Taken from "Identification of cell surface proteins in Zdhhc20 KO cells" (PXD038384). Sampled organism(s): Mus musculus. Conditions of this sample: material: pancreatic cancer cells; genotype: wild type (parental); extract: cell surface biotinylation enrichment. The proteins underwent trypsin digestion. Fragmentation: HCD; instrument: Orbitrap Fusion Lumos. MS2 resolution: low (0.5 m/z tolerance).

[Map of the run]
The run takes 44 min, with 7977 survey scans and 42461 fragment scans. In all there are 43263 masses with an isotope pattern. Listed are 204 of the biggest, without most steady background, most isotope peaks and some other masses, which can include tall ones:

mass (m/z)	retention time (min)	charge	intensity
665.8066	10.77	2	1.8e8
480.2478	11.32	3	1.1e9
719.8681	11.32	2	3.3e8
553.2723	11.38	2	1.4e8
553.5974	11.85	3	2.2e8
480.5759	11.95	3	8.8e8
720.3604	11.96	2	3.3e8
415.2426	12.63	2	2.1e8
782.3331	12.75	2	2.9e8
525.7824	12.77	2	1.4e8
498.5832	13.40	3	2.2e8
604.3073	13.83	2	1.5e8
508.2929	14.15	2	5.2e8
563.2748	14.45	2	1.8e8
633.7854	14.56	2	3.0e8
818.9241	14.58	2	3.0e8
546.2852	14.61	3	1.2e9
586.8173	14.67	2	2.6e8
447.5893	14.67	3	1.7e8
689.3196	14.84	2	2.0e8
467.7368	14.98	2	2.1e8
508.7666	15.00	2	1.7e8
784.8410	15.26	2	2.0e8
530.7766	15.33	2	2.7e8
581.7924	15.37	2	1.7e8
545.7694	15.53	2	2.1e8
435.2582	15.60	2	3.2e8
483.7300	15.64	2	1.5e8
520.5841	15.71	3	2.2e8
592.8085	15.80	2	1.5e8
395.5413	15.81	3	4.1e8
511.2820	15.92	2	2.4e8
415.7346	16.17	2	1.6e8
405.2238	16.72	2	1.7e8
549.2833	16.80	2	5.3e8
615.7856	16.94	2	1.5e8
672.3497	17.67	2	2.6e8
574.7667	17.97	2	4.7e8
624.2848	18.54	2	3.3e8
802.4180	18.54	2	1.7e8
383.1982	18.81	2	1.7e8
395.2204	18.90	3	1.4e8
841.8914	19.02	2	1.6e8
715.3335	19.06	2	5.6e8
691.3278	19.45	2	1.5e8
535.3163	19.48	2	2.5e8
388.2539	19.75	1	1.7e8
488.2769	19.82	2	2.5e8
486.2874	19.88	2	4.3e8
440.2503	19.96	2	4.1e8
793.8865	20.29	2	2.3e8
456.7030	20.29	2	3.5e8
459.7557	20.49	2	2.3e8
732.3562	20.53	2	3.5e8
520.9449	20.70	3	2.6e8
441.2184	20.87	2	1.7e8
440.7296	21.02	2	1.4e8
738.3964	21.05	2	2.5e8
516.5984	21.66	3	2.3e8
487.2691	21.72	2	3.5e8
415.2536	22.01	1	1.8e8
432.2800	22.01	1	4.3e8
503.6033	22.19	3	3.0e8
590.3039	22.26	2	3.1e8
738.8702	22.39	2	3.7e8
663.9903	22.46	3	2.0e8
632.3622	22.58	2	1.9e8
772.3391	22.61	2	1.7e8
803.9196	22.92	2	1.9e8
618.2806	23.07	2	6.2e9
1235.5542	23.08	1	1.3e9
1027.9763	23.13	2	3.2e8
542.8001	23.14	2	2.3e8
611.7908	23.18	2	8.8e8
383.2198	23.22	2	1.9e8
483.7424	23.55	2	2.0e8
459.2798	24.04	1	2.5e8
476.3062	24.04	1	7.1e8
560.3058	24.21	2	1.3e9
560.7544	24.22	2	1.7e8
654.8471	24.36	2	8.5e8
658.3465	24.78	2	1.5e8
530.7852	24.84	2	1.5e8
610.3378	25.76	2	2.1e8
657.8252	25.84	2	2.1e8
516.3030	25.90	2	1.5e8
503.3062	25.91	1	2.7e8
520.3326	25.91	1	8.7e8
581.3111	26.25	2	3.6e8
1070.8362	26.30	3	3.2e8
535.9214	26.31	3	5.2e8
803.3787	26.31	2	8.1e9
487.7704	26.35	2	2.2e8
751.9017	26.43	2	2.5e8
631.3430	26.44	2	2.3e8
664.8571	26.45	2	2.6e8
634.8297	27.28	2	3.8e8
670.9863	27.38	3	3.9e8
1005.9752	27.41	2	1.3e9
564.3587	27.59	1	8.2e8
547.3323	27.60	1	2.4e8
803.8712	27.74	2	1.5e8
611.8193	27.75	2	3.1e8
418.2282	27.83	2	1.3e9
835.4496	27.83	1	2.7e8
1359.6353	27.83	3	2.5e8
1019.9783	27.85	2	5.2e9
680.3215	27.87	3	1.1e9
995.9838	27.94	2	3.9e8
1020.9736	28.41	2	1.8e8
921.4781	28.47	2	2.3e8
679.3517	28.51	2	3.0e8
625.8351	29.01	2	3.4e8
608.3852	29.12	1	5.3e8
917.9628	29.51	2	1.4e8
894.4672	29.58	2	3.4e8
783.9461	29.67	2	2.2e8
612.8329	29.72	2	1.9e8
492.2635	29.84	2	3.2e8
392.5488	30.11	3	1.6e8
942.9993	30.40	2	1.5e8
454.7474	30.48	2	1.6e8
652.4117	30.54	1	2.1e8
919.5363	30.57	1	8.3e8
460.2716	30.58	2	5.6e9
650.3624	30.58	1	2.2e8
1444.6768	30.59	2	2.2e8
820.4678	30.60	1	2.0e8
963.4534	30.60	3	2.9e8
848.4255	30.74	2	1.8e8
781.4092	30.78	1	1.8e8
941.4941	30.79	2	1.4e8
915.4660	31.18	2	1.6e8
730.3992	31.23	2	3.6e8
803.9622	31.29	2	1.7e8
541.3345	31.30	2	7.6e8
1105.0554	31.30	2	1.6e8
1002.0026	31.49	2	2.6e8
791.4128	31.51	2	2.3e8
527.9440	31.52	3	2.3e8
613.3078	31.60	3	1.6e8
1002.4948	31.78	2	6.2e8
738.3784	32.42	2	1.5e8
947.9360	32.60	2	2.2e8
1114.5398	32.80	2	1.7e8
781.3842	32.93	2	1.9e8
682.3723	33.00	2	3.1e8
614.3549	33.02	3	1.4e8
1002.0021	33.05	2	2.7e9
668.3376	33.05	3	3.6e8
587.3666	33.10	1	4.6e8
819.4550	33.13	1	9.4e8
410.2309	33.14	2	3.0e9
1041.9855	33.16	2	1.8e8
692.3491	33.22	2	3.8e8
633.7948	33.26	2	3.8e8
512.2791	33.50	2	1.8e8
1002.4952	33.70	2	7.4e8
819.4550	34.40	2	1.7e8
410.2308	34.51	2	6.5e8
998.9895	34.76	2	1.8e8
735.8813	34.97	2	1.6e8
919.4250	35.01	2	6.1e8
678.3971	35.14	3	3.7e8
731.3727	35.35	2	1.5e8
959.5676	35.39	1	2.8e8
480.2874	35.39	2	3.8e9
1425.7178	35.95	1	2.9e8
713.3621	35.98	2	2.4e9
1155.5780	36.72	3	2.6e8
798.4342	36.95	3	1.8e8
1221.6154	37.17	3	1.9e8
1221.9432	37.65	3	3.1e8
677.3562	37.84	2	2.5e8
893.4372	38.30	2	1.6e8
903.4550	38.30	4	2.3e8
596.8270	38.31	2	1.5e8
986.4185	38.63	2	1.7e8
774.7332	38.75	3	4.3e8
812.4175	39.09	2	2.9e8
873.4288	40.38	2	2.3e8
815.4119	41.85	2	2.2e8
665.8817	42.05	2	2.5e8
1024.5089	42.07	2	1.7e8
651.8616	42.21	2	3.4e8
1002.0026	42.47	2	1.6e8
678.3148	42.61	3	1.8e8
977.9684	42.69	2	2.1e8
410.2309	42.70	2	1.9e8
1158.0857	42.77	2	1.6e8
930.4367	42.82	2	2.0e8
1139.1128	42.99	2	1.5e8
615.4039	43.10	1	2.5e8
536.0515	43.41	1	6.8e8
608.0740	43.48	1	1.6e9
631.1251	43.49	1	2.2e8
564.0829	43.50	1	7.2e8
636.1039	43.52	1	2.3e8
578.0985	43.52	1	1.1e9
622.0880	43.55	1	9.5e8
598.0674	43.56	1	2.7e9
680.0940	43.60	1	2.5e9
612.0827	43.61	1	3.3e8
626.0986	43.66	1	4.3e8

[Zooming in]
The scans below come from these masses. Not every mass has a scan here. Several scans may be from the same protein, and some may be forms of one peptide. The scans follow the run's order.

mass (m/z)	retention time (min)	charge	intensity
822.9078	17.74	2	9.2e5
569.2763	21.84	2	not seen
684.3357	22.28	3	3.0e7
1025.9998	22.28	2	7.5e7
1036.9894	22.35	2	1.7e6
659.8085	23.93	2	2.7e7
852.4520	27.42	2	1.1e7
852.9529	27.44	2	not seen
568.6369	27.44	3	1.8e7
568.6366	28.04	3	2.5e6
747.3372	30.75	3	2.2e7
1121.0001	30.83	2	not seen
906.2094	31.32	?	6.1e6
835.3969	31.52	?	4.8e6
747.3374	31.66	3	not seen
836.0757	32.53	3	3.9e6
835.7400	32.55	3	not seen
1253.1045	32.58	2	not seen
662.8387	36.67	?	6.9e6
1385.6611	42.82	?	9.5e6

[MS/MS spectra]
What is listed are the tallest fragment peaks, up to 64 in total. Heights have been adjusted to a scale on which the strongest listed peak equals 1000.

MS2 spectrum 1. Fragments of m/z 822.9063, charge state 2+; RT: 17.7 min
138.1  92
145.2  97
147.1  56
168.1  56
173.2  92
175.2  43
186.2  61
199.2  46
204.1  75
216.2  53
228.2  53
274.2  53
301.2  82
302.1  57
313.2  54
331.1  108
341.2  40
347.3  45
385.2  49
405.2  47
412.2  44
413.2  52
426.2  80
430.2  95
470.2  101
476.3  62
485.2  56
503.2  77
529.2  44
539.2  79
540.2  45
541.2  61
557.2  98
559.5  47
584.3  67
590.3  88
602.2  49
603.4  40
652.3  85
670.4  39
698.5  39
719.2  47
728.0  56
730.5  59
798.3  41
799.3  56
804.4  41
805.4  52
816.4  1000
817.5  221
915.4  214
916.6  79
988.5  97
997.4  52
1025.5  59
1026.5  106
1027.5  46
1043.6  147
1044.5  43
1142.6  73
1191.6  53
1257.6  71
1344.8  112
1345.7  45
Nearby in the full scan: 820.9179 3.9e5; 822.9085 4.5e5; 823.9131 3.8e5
Peak labels:
* 816.4 = y7
* 817.5 = y7 iso1
* 915.4 = y8
* 1043.6 = y9
* 1344.8 = y12
* 1026.5 = y9-NH3
* 145.2 = a2
* 173.2 = b2
* 590.3 = y5
* 301.2 = b3
* 916.6 = y8 iso1
* 503.2 = b5
* 1142.6 = y10
* 1257.6 = y11
* 584.3 = b6-H2O
* 476.3 = y4
* 1025.5 = y9-H2O
* 485.2 = b5-H2O
* 147.1 = y1
* 799.3 = y7-NH3
* 602.2 = b6
* 719.2 = y6
* 347.3 = y3
* 1345.7 = y12 iso1
* 1044.5 = y9 iso1
* 798.3 = y7-H2O
Best match: TAQSDVQVPENESIK
Probability: 0.99

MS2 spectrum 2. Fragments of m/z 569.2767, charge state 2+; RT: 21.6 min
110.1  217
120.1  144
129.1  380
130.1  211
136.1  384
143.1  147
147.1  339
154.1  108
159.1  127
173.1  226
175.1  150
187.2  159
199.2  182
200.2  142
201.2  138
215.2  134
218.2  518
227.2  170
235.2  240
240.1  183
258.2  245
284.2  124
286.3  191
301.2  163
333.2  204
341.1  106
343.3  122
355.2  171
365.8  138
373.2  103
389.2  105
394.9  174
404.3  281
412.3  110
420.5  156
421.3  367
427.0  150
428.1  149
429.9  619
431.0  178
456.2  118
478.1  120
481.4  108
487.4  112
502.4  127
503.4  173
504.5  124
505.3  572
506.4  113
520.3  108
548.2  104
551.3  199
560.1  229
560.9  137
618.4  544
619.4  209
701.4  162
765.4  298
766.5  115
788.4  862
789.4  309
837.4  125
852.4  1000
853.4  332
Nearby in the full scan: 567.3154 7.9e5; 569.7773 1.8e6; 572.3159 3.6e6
Peak labels:
* 852.4 = y8
* 505.3 = y5
* 618.4 = y6
* 218.2 = y2
* 129.1 = y1-H2O
* 147.1 = y1
* 853.4 = y8 iso1
* 765.4 = y7
* 404.3 = y4
* 258.2 = a3
* 173.1 = b2
* 619.4 = y6 iso1
* 333.2 = y3
* 286.3 = b3
* 355.2 = b4-H2O
* 427.0 = y8++
* 766.5 = y7 iso1
* 506.4 = y5 iso1
* 520.3 = b5
* 373.2 = b4
Best match: DGISM[+15.9949]LTADAK
Probability: 0.99

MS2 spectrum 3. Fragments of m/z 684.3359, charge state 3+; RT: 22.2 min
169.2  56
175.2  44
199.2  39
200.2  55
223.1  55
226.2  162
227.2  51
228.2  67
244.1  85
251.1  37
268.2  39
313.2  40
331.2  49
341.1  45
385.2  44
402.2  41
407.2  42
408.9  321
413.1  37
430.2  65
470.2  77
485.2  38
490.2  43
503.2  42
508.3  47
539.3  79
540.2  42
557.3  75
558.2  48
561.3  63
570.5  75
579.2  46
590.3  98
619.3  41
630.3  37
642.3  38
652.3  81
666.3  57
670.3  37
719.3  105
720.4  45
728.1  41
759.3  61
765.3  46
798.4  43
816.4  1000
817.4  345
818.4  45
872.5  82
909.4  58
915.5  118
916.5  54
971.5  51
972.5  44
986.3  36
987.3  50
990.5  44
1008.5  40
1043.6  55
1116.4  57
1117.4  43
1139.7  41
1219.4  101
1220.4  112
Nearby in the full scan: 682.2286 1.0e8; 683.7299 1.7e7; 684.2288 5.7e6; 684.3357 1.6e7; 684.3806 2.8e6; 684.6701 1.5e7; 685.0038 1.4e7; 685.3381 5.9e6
Compared with scan 1, this peptide measures about 406.19 Da heavier. Shared peaks include scan 1's y5, y6, y7, y8 and y9. Shifted by that mass: that scan's b2 to 579.2 (b6 here), b5 to 909.4 (b9 here), b6 to 1008.5 (b10 here).
Peak labels:
* 816.4 = y7
* 817.4 = y7 iso1
* 408.9 = y7++
* 226.2 = b3-H2O
* 915.5 = y8
* 719.3 = y6
* 590.3 = y5
* 244.1 = b3
* 561.3 = b6-H2O
* 909.4 = b9
* 1043.6 = y9
* 916.5 = y8 iso1
* 508.3 = b5
* 579.2 = b6
* 720.4 = y6 iso1
* 990.5 = b10-H2O
* 490.2 = b5-H2O
* 798.4 = y7-H2O
* 407.2 = b4
* 1008.5 = b10
Best match: GSVYTAQSDVQVPENESIK
Probability: 0.99

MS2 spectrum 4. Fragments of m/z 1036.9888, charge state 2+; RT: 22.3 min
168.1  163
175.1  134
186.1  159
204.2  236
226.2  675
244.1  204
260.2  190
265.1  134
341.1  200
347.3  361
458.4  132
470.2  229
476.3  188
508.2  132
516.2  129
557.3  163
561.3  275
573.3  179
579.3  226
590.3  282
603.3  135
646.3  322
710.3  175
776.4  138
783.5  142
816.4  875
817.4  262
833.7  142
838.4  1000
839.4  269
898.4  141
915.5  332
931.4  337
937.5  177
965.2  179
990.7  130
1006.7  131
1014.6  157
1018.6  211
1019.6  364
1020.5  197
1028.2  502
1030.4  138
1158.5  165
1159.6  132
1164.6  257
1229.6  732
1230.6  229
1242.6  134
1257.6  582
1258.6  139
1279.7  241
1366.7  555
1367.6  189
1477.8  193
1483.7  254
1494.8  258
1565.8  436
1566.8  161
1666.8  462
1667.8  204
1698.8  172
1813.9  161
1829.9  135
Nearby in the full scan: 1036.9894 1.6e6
Relative to scan 3, this peptide measures about 21.98 Da heavier. Recurring here: scan 3's b3, b5, b6, y5, y7 and y8. Shifted by that mass: that scan's b9 to 931.4, b10 to 1030.4.
Peak labels:
* 816.4 = y7
* 1229.6 = a12
* 226.2 = b3-H2O
* 1257.6 = b12
* 1366.7 = y12
* 1028.2 = parent-H2O++
* 1666.8 = y15
* 1565.8 = y14
* 347.3 = y3
* 931.4 = b9
* 915.5 = y8
* 590.3 = y5
* 561.3 = b6-H2O
* 817.4 = y7 iso1
* 1494.8 = y13
* 1483.7 = b14
* 1279.7 = y11
* 579.3 = b6
* 1667.8 = y15 iso1
* 244.1 = b3
* 1477.8 = y13-NH3
* 260.2 = y2
* 1367.6 = y12 iso1
* 476.3 = y4
* 573.3 = y5-NH3
* 965.2 = y17++
* 1698.8 = a16
* 1158.5 = b11
* 1813.9 = b17
* 1566.8 = y14 iso1
* 783.5 = y14++
* 898.4 = y8-NH3
* 1258.6 = b12 iso1
* 776.4 = b8-H2O
* 1030.4 = b10
* 1829.9 = y16
* 458.4 = y4-H2O
* 508.2 = b5
* 1159.6 = b11 iso1
Best match: GSVYTAQSDVQVPENESIK with a sodium ion in place of a proton (+21.982 Da) (unlocalised)
Probability: 0.90

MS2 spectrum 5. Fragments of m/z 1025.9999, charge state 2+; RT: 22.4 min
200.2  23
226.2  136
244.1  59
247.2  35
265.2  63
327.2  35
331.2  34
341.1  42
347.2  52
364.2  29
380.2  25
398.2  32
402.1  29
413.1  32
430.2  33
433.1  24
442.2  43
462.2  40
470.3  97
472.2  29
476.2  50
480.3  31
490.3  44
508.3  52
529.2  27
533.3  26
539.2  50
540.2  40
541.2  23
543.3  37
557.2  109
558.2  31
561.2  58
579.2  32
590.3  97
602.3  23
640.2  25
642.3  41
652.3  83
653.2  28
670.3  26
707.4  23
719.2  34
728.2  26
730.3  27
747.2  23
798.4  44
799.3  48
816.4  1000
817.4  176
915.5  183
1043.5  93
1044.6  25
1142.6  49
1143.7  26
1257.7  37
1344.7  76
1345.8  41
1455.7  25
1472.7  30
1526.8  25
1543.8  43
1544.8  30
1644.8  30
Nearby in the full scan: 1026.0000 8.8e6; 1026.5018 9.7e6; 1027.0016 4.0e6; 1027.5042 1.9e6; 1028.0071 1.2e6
The same neutral mass as scan 3, at another charge and at about the same time. The peaks in common include that scan's b3, b5, b6, y5, y6, y7, y8 and y9.
Peak labels:
* 816.4 = y7
* 915.5 = y8
* 817.4 = y7 iso1
* 226.2 = b3-H2O
* 590.3 = y5
* 1043.5 = y9
* 1344.7 = y12
* 244.1 = b3
* 561.2 = b6-H2O
* 347.2 = y3
* 508.3 = b5
* 476.2 = y4
* 1142.6 = y10
* 799.3 = y7-NH3
* 798.4 = y7-H2O
* 490.3 = b5-H2O
* 1543.8 = y14
* 1345.8 = y12 iso1
* 1257.7 = y11
* 719.2 = y6
* 579.2 = b6
* 480.3 = a5
* 1544.8 = y14 iso1
* 1644.8 = y15
* 1472.7 = y13
* 1143.7 = y10 iso1
* 1455.7 = y13-NH3
* 1044.6 = y9 iso1
* 1526.8 = y14-NH3
* 707.4 = b7
Best match: GSVYTAQSDVQVPENESIK
Probability: 0.99

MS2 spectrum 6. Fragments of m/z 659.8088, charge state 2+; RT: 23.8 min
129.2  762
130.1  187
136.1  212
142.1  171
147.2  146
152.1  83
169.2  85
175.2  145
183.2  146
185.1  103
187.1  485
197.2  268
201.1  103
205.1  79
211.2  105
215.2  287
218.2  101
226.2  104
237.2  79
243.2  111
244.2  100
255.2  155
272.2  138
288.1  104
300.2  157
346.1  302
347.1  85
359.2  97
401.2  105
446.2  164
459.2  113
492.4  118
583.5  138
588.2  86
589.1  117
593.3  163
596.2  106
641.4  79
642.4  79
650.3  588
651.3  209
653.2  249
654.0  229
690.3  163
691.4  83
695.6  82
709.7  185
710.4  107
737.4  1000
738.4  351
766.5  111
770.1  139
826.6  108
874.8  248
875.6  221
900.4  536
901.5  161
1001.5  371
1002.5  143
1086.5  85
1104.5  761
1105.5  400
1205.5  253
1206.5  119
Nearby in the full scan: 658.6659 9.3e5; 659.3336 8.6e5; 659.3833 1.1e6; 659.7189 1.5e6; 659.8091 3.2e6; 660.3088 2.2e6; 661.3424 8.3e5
Peak labels:
* 737.4 = y7
* 1104.5 = y10
* 650.3 = y6
* 900.4 = y8
* 187.1 = a2
* 1105.5 = y10 iso1
* 1001.5 = y9
* 738.4 = y7 iso1
* 215.2 = b2
* 197.2 = b2-H2O
* 1205.5 = y11
* 136.1 = immonium Y
* 446.2 = y4
* 593.3 = y5
* 901.5 = y8 iso1
* 300.2 = b3-H2O
* 255.2 = y2-NH3
* 175.2 = y1
* 1002.5 = y9 iso1
* 272.2 = y2
* 1206.5 = y11 iso1
* 401.2 = b4-H2O
* 359.2 = y3
* 1086.5 = y10-H2O
* 641.4 = a6
Best match: LTCTYSGFSSPR
Probability: 0.99

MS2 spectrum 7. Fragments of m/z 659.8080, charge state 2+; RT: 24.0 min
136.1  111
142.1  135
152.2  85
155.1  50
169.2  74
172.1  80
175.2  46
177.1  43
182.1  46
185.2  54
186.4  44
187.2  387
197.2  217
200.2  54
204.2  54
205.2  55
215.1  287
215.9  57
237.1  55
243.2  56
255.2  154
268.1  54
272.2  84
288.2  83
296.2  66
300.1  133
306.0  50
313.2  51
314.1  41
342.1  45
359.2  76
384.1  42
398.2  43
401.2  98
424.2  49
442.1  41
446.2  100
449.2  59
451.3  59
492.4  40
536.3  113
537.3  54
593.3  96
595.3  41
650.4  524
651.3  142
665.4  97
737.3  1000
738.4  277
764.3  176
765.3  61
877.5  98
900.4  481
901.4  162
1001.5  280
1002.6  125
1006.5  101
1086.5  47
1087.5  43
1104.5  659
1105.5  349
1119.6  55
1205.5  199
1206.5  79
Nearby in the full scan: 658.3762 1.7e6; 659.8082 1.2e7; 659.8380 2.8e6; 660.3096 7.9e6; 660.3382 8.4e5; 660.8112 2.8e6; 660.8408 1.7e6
Same precursor as scan 6 and at about the same time. Shared peaks include that scan's y4, y5, y6, y7, y8, y9, y10 and y11.
Peak labels:
* 737.3 = y7
* 1104.5 = y10
* 650.4 = y6
* 900.4 = y8
* 187.2 = a2
* 1105.5 = y10 iso1
* 215.1 = b2
* 1001.5 = y9
* 738.4 = y7 iso1
* 197.2 = b2-H2O
* 1205.5 = y11
* 901.4 = y8 iso1
* 255.2 = y2-NH3
* 300.1 = b3-H2O
* 1002.6 = y9 iso1
* 136.1 = immonium Y
* 446.2 = y4
* 401.2 = b4-H2O
* 593.3 = y5
* 272.2 = y2
* 1206.5 = y11 iso1
* 359.2 = y3
* 1086.5 = y10-H2O
* 175.2 = y1
* 342.1 = y3-NH3
Best match: LTCTYSGFSSPR
Probability: 0.99

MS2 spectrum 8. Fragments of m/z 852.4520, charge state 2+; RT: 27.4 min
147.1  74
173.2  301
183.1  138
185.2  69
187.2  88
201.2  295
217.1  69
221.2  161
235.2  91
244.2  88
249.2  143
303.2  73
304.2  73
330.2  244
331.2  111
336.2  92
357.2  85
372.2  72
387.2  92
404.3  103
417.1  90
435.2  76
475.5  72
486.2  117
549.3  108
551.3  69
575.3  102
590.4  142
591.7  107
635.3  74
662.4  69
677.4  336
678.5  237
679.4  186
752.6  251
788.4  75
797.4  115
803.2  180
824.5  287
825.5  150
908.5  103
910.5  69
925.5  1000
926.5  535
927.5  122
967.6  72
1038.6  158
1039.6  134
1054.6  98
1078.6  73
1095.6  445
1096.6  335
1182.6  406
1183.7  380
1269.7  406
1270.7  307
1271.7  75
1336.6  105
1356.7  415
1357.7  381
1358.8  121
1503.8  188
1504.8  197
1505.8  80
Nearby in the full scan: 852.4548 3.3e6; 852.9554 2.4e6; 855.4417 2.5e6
Peak labels:
* 925.5 = y8
* 926.5 = y8 iso1
* 1095.6 = y10
* 1356.7 = y13
* 1269.7 = y12
* 1182.6 = y11
* 1357.7 = y13 iso1
* 1183.7 = y11 iso1
* 677.4 = y6
* 1096.6 = y10 iso1
* 1270.7 = y12 iso1
* 173.2 = a2
* 201.2 = b2
* 824.5 = y7
* 752.6 = y14++
* 330.2 = b3-H2O
* 1504.8 = y14 iso1
* 1503.8 = y14
* 803.2 = y15++
* 1038.6 = y9
* 825.5 = y7 iso1
* 590.4 = y5
* 183.1 = b2-H2O
* 908.5 = y8-NH3
* 404.3 = y3
* 387.2 = y3-NH3
* 417.1 = b4-H2O
* 435.2 = b4
* 147.1 = y1
* 635.3 = y12++
* 303.2 = y2
* 1078.6 = y10-NH3
Best match: VTFSSSGITFSSVTRK
Probability: 0.99

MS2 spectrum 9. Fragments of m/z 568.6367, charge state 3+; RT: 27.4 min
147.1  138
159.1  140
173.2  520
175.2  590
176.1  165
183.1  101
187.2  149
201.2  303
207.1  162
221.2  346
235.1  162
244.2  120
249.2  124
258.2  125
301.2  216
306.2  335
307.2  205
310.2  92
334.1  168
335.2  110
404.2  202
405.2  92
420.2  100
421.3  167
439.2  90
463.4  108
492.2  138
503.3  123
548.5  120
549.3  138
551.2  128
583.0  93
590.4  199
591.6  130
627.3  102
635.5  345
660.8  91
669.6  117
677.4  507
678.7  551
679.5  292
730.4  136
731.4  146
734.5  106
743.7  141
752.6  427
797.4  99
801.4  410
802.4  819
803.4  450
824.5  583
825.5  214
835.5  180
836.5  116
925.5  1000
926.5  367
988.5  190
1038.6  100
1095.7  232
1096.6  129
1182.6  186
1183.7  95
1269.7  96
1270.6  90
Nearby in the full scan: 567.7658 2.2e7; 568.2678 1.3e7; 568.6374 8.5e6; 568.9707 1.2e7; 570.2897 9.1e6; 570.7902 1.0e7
The same neutral mass as scan 8, at another charge and at about the same time. Recurring here: scan 8's y7, y8, y9, y10, y11, y12, y12++ and y14++.
Peak labels:
* 925.5 = y8
* 824.5 = y7
* 678.7 = y13++
* 173.2 = a2
* 677.4 = y6
* 752.6 = y14++
* 926.5 = y8 iso1
* 635.5 = y12++
* 201.2 = b2
* 1095.7 = y10
* 825.5 = y7 iso1
* 404.2 = y3
* 590.4 = y5
* 1182.6 = y11
* 147.1 = y1
* 1096.6 = y10 iso1
* 503.3 = y4
* 548.5 = y10++
* 463.4 = y8++
* 183.1 = b2-H2O
* 1038.6 = y9
* 1269.7 = y12
* 1183.7 = y11 iso1
* 583.0 = y11-H2O++
* 1270.6 = y12 iso1
Best match: VTFSSSGITFSSVTRK
Probability: 0.99

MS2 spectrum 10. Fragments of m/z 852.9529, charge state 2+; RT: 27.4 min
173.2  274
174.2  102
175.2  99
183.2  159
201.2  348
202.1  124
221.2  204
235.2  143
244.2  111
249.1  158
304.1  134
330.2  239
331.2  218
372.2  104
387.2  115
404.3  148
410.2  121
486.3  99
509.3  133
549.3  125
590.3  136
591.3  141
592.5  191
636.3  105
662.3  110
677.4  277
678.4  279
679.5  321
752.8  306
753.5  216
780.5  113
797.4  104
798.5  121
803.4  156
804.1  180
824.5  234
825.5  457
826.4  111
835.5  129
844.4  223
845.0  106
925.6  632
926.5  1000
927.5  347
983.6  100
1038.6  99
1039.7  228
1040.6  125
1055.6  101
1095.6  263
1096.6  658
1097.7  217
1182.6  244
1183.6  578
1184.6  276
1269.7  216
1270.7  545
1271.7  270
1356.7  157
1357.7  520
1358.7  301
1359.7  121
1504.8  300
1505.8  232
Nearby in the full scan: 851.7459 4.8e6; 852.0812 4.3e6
Peak labels:
* 1096.6 = b11-H2O
* 925.6 = y8
* 1183.6 = b12-H2O
* 201.2 = b2
* 752.8 = y14++
* 677.4 = y6
* 1184.6 = b12-H2O iso1
* 173.2 = a2
* 1095.6 = y10
* 1182.6 = y11
* 330.2 = b3-H2O
* 824.5 = y7
* 1097.7 = b11-H2O iso1
* 1269.7 = y12
* 183.2 = b2-H2O
* 1356.7 = y13
* 404.3 = y3
* 591.3 = b6-H2O
* 590.3 = y5
* 387.2 = y3-NH3
* 1038.6 = y9
* 486.3 = y4-NH3
Best match: VTFSSSGITFSSVTRK picked at isotope +1
Probability: 0.99

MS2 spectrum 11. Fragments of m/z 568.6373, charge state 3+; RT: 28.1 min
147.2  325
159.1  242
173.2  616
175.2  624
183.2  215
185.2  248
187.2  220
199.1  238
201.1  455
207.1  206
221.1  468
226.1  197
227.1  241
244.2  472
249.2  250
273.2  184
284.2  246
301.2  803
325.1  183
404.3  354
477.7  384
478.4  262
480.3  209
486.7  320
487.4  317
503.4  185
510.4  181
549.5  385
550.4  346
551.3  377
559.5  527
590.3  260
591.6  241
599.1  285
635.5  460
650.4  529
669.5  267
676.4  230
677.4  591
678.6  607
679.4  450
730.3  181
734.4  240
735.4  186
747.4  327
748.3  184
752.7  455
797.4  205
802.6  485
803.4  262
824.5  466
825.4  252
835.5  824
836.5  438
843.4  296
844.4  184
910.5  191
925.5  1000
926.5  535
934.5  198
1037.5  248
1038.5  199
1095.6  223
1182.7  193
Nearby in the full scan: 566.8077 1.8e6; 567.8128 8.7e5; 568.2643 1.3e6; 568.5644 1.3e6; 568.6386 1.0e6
Same neutral mass as scan 8, in a different charge state. Recurring here: that scan's y5, y6, y7, y8, y10, y11, y12++ and y14++.
Peak labels:
* 925.5 = y8
* 173.2 = a2
* 678.6 = y13++
* 677.4 = y6
* 926.5 = y8 iso1
* 824.5 = y7
* 635.5 = y12++
* 201.1 = b2
* 752.7 = y14++
* 404.3 = y3
* 147.2 = y1
* 590.3 = y5
* 825.4 = y7 iso1
* 1095.6 = y10
* 183.2 = b2-H2O
* 1182.7 = y11
* 503.4 = y4
Best match: VTFSSSGITFSSVTRK
Probability: 0.99

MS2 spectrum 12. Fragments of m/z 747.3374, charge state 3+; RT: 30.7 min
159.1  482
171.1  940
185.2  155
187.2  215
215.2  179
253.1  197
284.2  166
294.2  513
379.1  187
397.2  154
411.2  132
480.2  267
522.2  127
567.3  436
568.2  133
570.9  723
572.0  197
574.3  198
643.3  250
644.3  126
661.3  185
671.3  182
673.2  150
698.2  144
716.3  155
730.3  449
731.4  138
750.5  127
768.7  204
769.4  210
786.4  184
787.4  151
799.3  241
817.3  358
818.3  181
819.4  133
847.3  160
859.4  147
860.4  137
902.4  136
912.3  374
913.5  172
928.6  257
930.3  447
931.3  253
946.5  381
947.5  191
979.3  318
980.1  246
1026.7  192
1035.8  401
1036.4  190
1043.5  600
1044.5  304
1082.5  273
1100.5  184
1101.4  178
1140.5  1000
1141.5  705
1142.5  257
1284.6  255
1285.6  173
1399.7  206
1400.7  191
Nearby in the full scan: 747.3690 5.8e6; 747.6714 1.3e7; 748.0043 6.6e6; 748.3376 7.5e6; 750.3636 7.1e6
Peak labels:
* 1140.5 = y9
* 171.1 = b2
* 570.9 = y9++
* 1141.5 = y9 iso1
* 1043.5 = y8
* 294.2 = y2
* 159.1 = immonium W
* 730.3 = y5
* 567.3 = y4
* 1035.8 = y18++
* 946.5 = y7
* 979.3 = y17++
* 1044.5 = y8 iso1
* 1082.5 = b11-H2O
* 480.2 = y3
* 928.6 = y16++
* 1284.6 = y11
* 643.3 = y11++
* 1399.7 = y12
* 768.7 = y13++
* 947.5 = y7 iso1
* 1400.7 = y12 iso1
* 1100.5 = b11
* 1285.6 = y11 iso1
* 284.2 = b3
* 859.4 = y6
* 731.4 = y5 iso1
* 568.2 = y4 iso1
* 522.2 = y8++
Best match: AVLTCSEHDGSPPSEYSWFK
Probability: 0.99

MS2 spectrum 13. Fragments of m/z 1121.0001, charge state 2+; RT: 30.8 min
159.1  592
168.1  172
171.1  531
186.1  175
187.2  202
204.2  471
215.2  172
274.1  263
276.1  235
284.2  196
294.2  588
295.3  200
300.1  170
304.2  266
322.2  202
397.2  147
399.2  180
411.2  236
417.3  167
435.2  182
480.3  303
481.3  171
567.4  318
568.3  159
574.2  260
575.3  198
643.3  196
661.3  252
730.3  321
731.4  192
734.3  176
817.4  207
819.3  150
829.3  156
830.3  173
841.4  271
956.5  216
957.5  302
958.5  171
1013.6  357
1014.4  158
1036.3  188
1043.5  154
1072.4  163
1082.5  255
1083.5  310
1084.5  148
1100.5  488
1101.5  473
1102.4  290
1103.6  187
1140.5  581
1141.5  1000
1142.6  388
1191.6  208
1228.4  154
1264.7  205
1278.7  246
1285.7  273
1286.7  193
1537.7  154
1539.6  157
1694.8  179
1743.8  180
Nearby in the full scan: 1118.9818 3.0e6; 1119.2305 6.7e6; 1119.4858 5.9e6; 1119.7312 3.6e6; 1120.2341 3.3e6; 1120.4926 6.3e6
Peak labels:
* 159.1 = immonium W
* 294.2 = y2
* 1140.5 = y9
* 171.1 = b2
* 1100.5 = b11
* 1013.6 = b10
* 730.3 = y5
* 567.4 = y4
* 480.3 = y3
* 841.4 = b8
* 1082.5 = b11-H2O
* 276.1 = y2-H2O
* 956.5 = b9
* 575.3 = b6
* 284.2 = b3
* 731.4 = y5 iso1
* 1072.4 = a11
* 568.3 = y4 iso1
* 1014.4 = b10 iso1
* 1043.5 = y8
Best match: AVLTCSEHDGSPPSEYSWFK picked at isotope +1
Probability: 0.99

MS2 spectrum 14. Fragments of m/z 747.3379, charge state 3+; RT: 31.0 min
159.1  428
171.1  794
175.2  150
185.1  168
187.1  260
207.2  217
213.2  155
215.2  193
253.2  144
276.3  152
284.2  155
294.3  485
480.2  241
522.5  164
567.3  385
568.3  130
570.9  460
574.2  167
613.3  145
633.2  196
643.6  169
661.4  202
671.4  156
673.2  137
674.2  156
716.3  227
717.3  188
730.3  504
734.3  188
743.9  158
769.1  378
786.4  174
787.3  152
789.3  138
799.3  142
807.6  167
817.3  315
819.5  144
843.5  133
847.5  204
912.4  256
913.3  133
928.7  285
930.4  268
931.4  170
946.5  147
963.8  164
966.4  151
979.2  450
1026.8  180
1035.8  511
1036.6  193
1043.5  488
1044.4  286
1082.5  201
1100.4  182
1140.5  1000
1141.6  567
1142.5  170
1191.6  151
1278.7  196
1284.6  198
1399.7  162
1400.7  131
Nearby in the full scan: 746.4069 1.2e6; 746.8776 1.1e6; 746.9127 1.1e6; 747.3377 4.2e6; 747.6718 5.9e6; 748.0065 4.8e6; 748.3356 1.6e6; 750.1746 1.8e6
Same precursor as scan 12 and at about the same time. Recurring here: scan 12's y9, y9++, y11, y12, y13++, y16++, y17++ and y18++.
Peak labels:
* 1140.5 = y9
* 171.1 = b2
* 1141.6 = y9 iso1
* 1035.8 = y18++
* 730.3 = y5
* 1043.5 = y8
* 294.3 = y2
* 570.9 = y9++
* 979.2 = y17++
* 159.1 = immonium W
* 567.3 = y4
* 769.1 = y13++
* 1044.4 = y8 iso1
* 928.7 = y16++
* 480.2 = y3
* 1082.5 = b11-H2O
* 1284.6 = y11
* 1100.4 = b11
* 522.5 = y8++
* 1399.7 = y12
* 284.2 = b3
* 276.3 = y2-H2O
* 946.5 = y7
* 1400.7 = y12 iso1
* 568.3 = y4 iso1
Best match: AVLTCSEHDGSPPSEYSWFK
Probability: 0.99

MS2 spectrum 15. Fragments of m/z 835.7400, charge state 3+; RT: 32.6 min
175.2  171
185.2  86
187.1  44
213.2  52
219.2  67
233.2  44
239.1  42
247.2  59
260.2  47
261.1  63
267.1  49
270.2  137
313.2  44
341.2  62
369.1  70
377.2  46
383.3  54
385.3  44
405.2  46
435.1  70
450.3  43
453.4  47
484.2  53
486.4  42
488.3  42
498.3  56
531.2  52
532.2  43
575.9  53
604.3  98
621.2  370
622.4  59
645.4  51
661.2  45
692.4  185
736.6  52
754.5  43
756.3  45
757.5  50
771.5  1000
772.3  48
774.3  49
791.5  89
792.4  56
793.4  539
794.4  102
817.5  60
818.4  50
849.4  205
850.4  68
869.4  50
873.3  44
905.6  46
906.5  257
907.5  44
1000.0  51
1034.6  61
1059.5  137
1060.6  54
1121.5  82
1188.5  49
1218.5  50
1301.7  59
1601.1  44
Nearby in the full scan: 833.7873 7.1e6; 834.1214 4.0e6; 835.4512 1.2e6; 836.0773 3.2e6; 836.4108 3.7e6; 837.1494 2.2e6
Peak labels:
* 793.4 = y7
* 621.2 = y5
* 906.5 = y8
* 692.4 = y6
* 175.2 = y1
* 794.4 = y7 iso1
* 604.3 = y5-NH3
* 791.5 = b15-H2O++
* 1121.5 = y10
* 219.2 = a2
* 1034.6 = y9
* 622.4 = y5 iso1
* 247.2 = b2
* 736.6 = b14++
* 774.3 = b8-H2O
* 905.6 = b9
Best match: FVQGSTTALVCYNSQITAPYADR
Probability: 0.90

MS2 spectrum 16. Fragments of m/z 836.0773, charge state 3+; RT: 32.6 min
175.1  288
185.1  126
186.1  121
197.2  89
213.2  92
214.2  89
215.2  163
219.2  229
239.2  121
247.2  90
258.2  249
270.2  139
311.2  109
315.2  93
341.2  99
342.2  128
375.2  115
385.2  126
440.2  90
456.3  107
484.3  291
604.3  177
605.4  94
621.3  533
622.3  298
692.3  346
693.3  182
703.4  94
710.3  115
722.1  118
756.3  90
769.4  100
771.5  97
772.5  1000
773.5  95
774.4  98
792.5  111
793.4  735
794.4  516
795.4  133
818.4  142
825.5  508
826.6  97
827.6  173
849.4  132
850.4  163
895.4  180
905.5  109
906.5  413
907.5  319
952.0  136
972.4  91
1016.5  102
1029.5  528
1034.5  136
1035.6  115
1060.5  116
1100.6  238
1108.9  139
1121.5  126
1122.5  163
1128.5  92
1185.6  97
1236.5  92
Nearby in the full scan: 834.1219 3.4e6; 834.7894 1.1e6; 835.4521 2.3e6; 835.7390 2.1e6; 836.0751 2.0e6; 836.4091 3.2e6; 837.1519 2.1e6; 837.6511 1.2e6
Peak labels:
* 793.4 = y7
* 621.3 = y5
* 906.5 = y8
* 692.3 = y6
* 175.1 = y1
* 219.2 = a2
* 693.3 = y6 iso1
* 604.3 = y5-NH3
* 1034.5 = y9
* 1121.5 = y10
* 375.2 = b3
* 905.5 = b9
* 1016.5 = y9-H2O
* 774.4 = b8-H2O
* 703.4 = b7-H2O
* 247.2 = b2
Best match: FVQGSTTALVCYNSQITAPYADR picked at isotope +1
Probability: 0.95

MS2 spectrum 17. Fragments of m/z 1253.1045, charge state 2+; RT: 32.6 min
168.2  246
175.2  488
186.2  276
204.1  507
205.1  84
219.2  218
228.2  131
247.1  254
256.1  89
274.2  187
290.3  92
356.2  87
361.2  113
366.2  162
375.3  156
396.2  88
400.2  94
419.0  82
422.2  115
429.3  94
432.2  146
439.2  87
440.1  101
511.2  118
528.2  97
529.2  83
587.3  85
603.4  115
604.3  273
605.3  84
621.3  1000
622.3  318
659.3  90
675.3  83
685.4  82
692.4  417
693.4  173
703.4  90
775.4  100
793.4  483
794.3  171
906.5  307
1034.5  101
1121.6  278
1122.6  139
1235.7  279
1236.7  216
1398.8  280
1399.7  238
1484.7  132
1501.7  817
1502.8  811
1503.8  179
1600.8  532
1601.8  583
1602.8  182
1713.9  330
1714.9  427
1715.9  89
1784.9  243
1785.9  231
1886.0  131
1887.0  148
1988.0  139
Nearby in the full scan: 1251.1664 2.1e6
Same neutral mass as scan 15, in a different charge state and at about the same time. Shared peaks include that scan's b2, y1, y5, y6, y7, y8, y9 and y10.
Peak labels:
* 621.3 = y5
* 1501.7 = y13
* 1502.8 = y13 iso1
* 1601.8 = y14 iso1
* 1600.8 = y14
* 175.2 = y1
* 793.4 = y7
* 1714.9 = y15 iso1
* 692.4 = y6
* 1713.9 = y15
* 622.3 = y5 iso1
* 906.5 = y8
* 1398.8 = y12
* 1235.7 = y11
* 1121.6 = y10
* 604.3 = y5-NH3
* 247.1 = b2
* 1784.9 = y16
* 1399.7 = y12 iso1
* 1785.9 = y16 iso1
* 219.2 = a2
* 1236.7 = y11 iso1
* 794.3 = y7 iso1
* 375.3 = b3
* 1887.0 = y17 iso1
* 432.2 = b4
* 1122.6 = y10 iso1
* 1484.7 = y13-NH3
* 1886.0 = y17
* 603.4 = b6-NH3 or y5-H2O
* 361.2 = y3
* 1034.5 = y9
* 775.4 = b8-NH3 or y7-H2O
* 290.3 = y2
* 703.4 = b7-H2O
* 605.3 = y5-NH3 iso1
* 675.3 = y6-NH3
Best match: FVQGSTTALVCYNSQITAPYADR
Probability: 0.99

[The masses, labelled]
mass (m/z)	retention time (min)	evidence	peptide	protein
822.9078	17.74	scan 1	TAQSDVQVPENESIK	F11r
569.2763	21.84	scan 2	DGISM[+15.9949]LTADAK	F11r
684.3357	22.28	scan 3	GSVYTAQSDVQVPENESIK	F11r
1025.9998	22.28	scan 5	GSVYTAQSDVQVPENESIK	F11r
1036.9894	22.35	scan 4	GSVYTAQSDVQVPENESIK + a sodium ion in place of a proton (+21.982 Da) (site open)	F11r
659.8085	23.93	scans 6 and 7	LTCTYSGFSSPR	F11r
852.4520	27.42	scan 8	VTFSSSGITFSSVTRK	F11r
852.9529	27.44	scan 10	VTFSSSGITFSSVTRK picked at isotope +1	F11r
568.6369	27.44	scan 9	VTFSSSGITFSSVTRK	F11r
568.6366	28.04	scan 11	VTFSSSGITFSSVTRK	F11r
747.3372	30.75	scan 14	AVLTCSEHDGSPPSEYSWFK	F11r
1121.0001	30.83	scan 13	AVLTCSEHDGSPPSEYSWFK picked at isotope +1	F11r
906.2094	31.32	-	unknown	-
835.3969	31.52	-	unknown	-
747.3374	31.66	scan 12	AVLTCSEHDGSPPSEYSWFK	F11r
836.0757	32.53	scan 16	FVQGSTTALVCYNSQITAPYADR picked at isotope +1	F11r
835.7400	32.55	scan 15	FVQGSTTALVCYNSQITAPYADR	F11r
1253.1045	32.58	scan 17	FVQGSTTALVCYNSQITAPYADR	F11r
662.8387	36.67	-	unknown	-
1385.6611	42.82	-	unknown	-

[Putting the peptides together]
- Scans 1, 2, 3, 4, 5, 6, 7, 8, 9, 10, 11, 12, 13, 14, 15, 16 and 17: 7 peptides of Junctional adhesion molecule A (F11r, O88792). These scans cover residues 28-58, 63-101 and 148-178 of its 300 residues.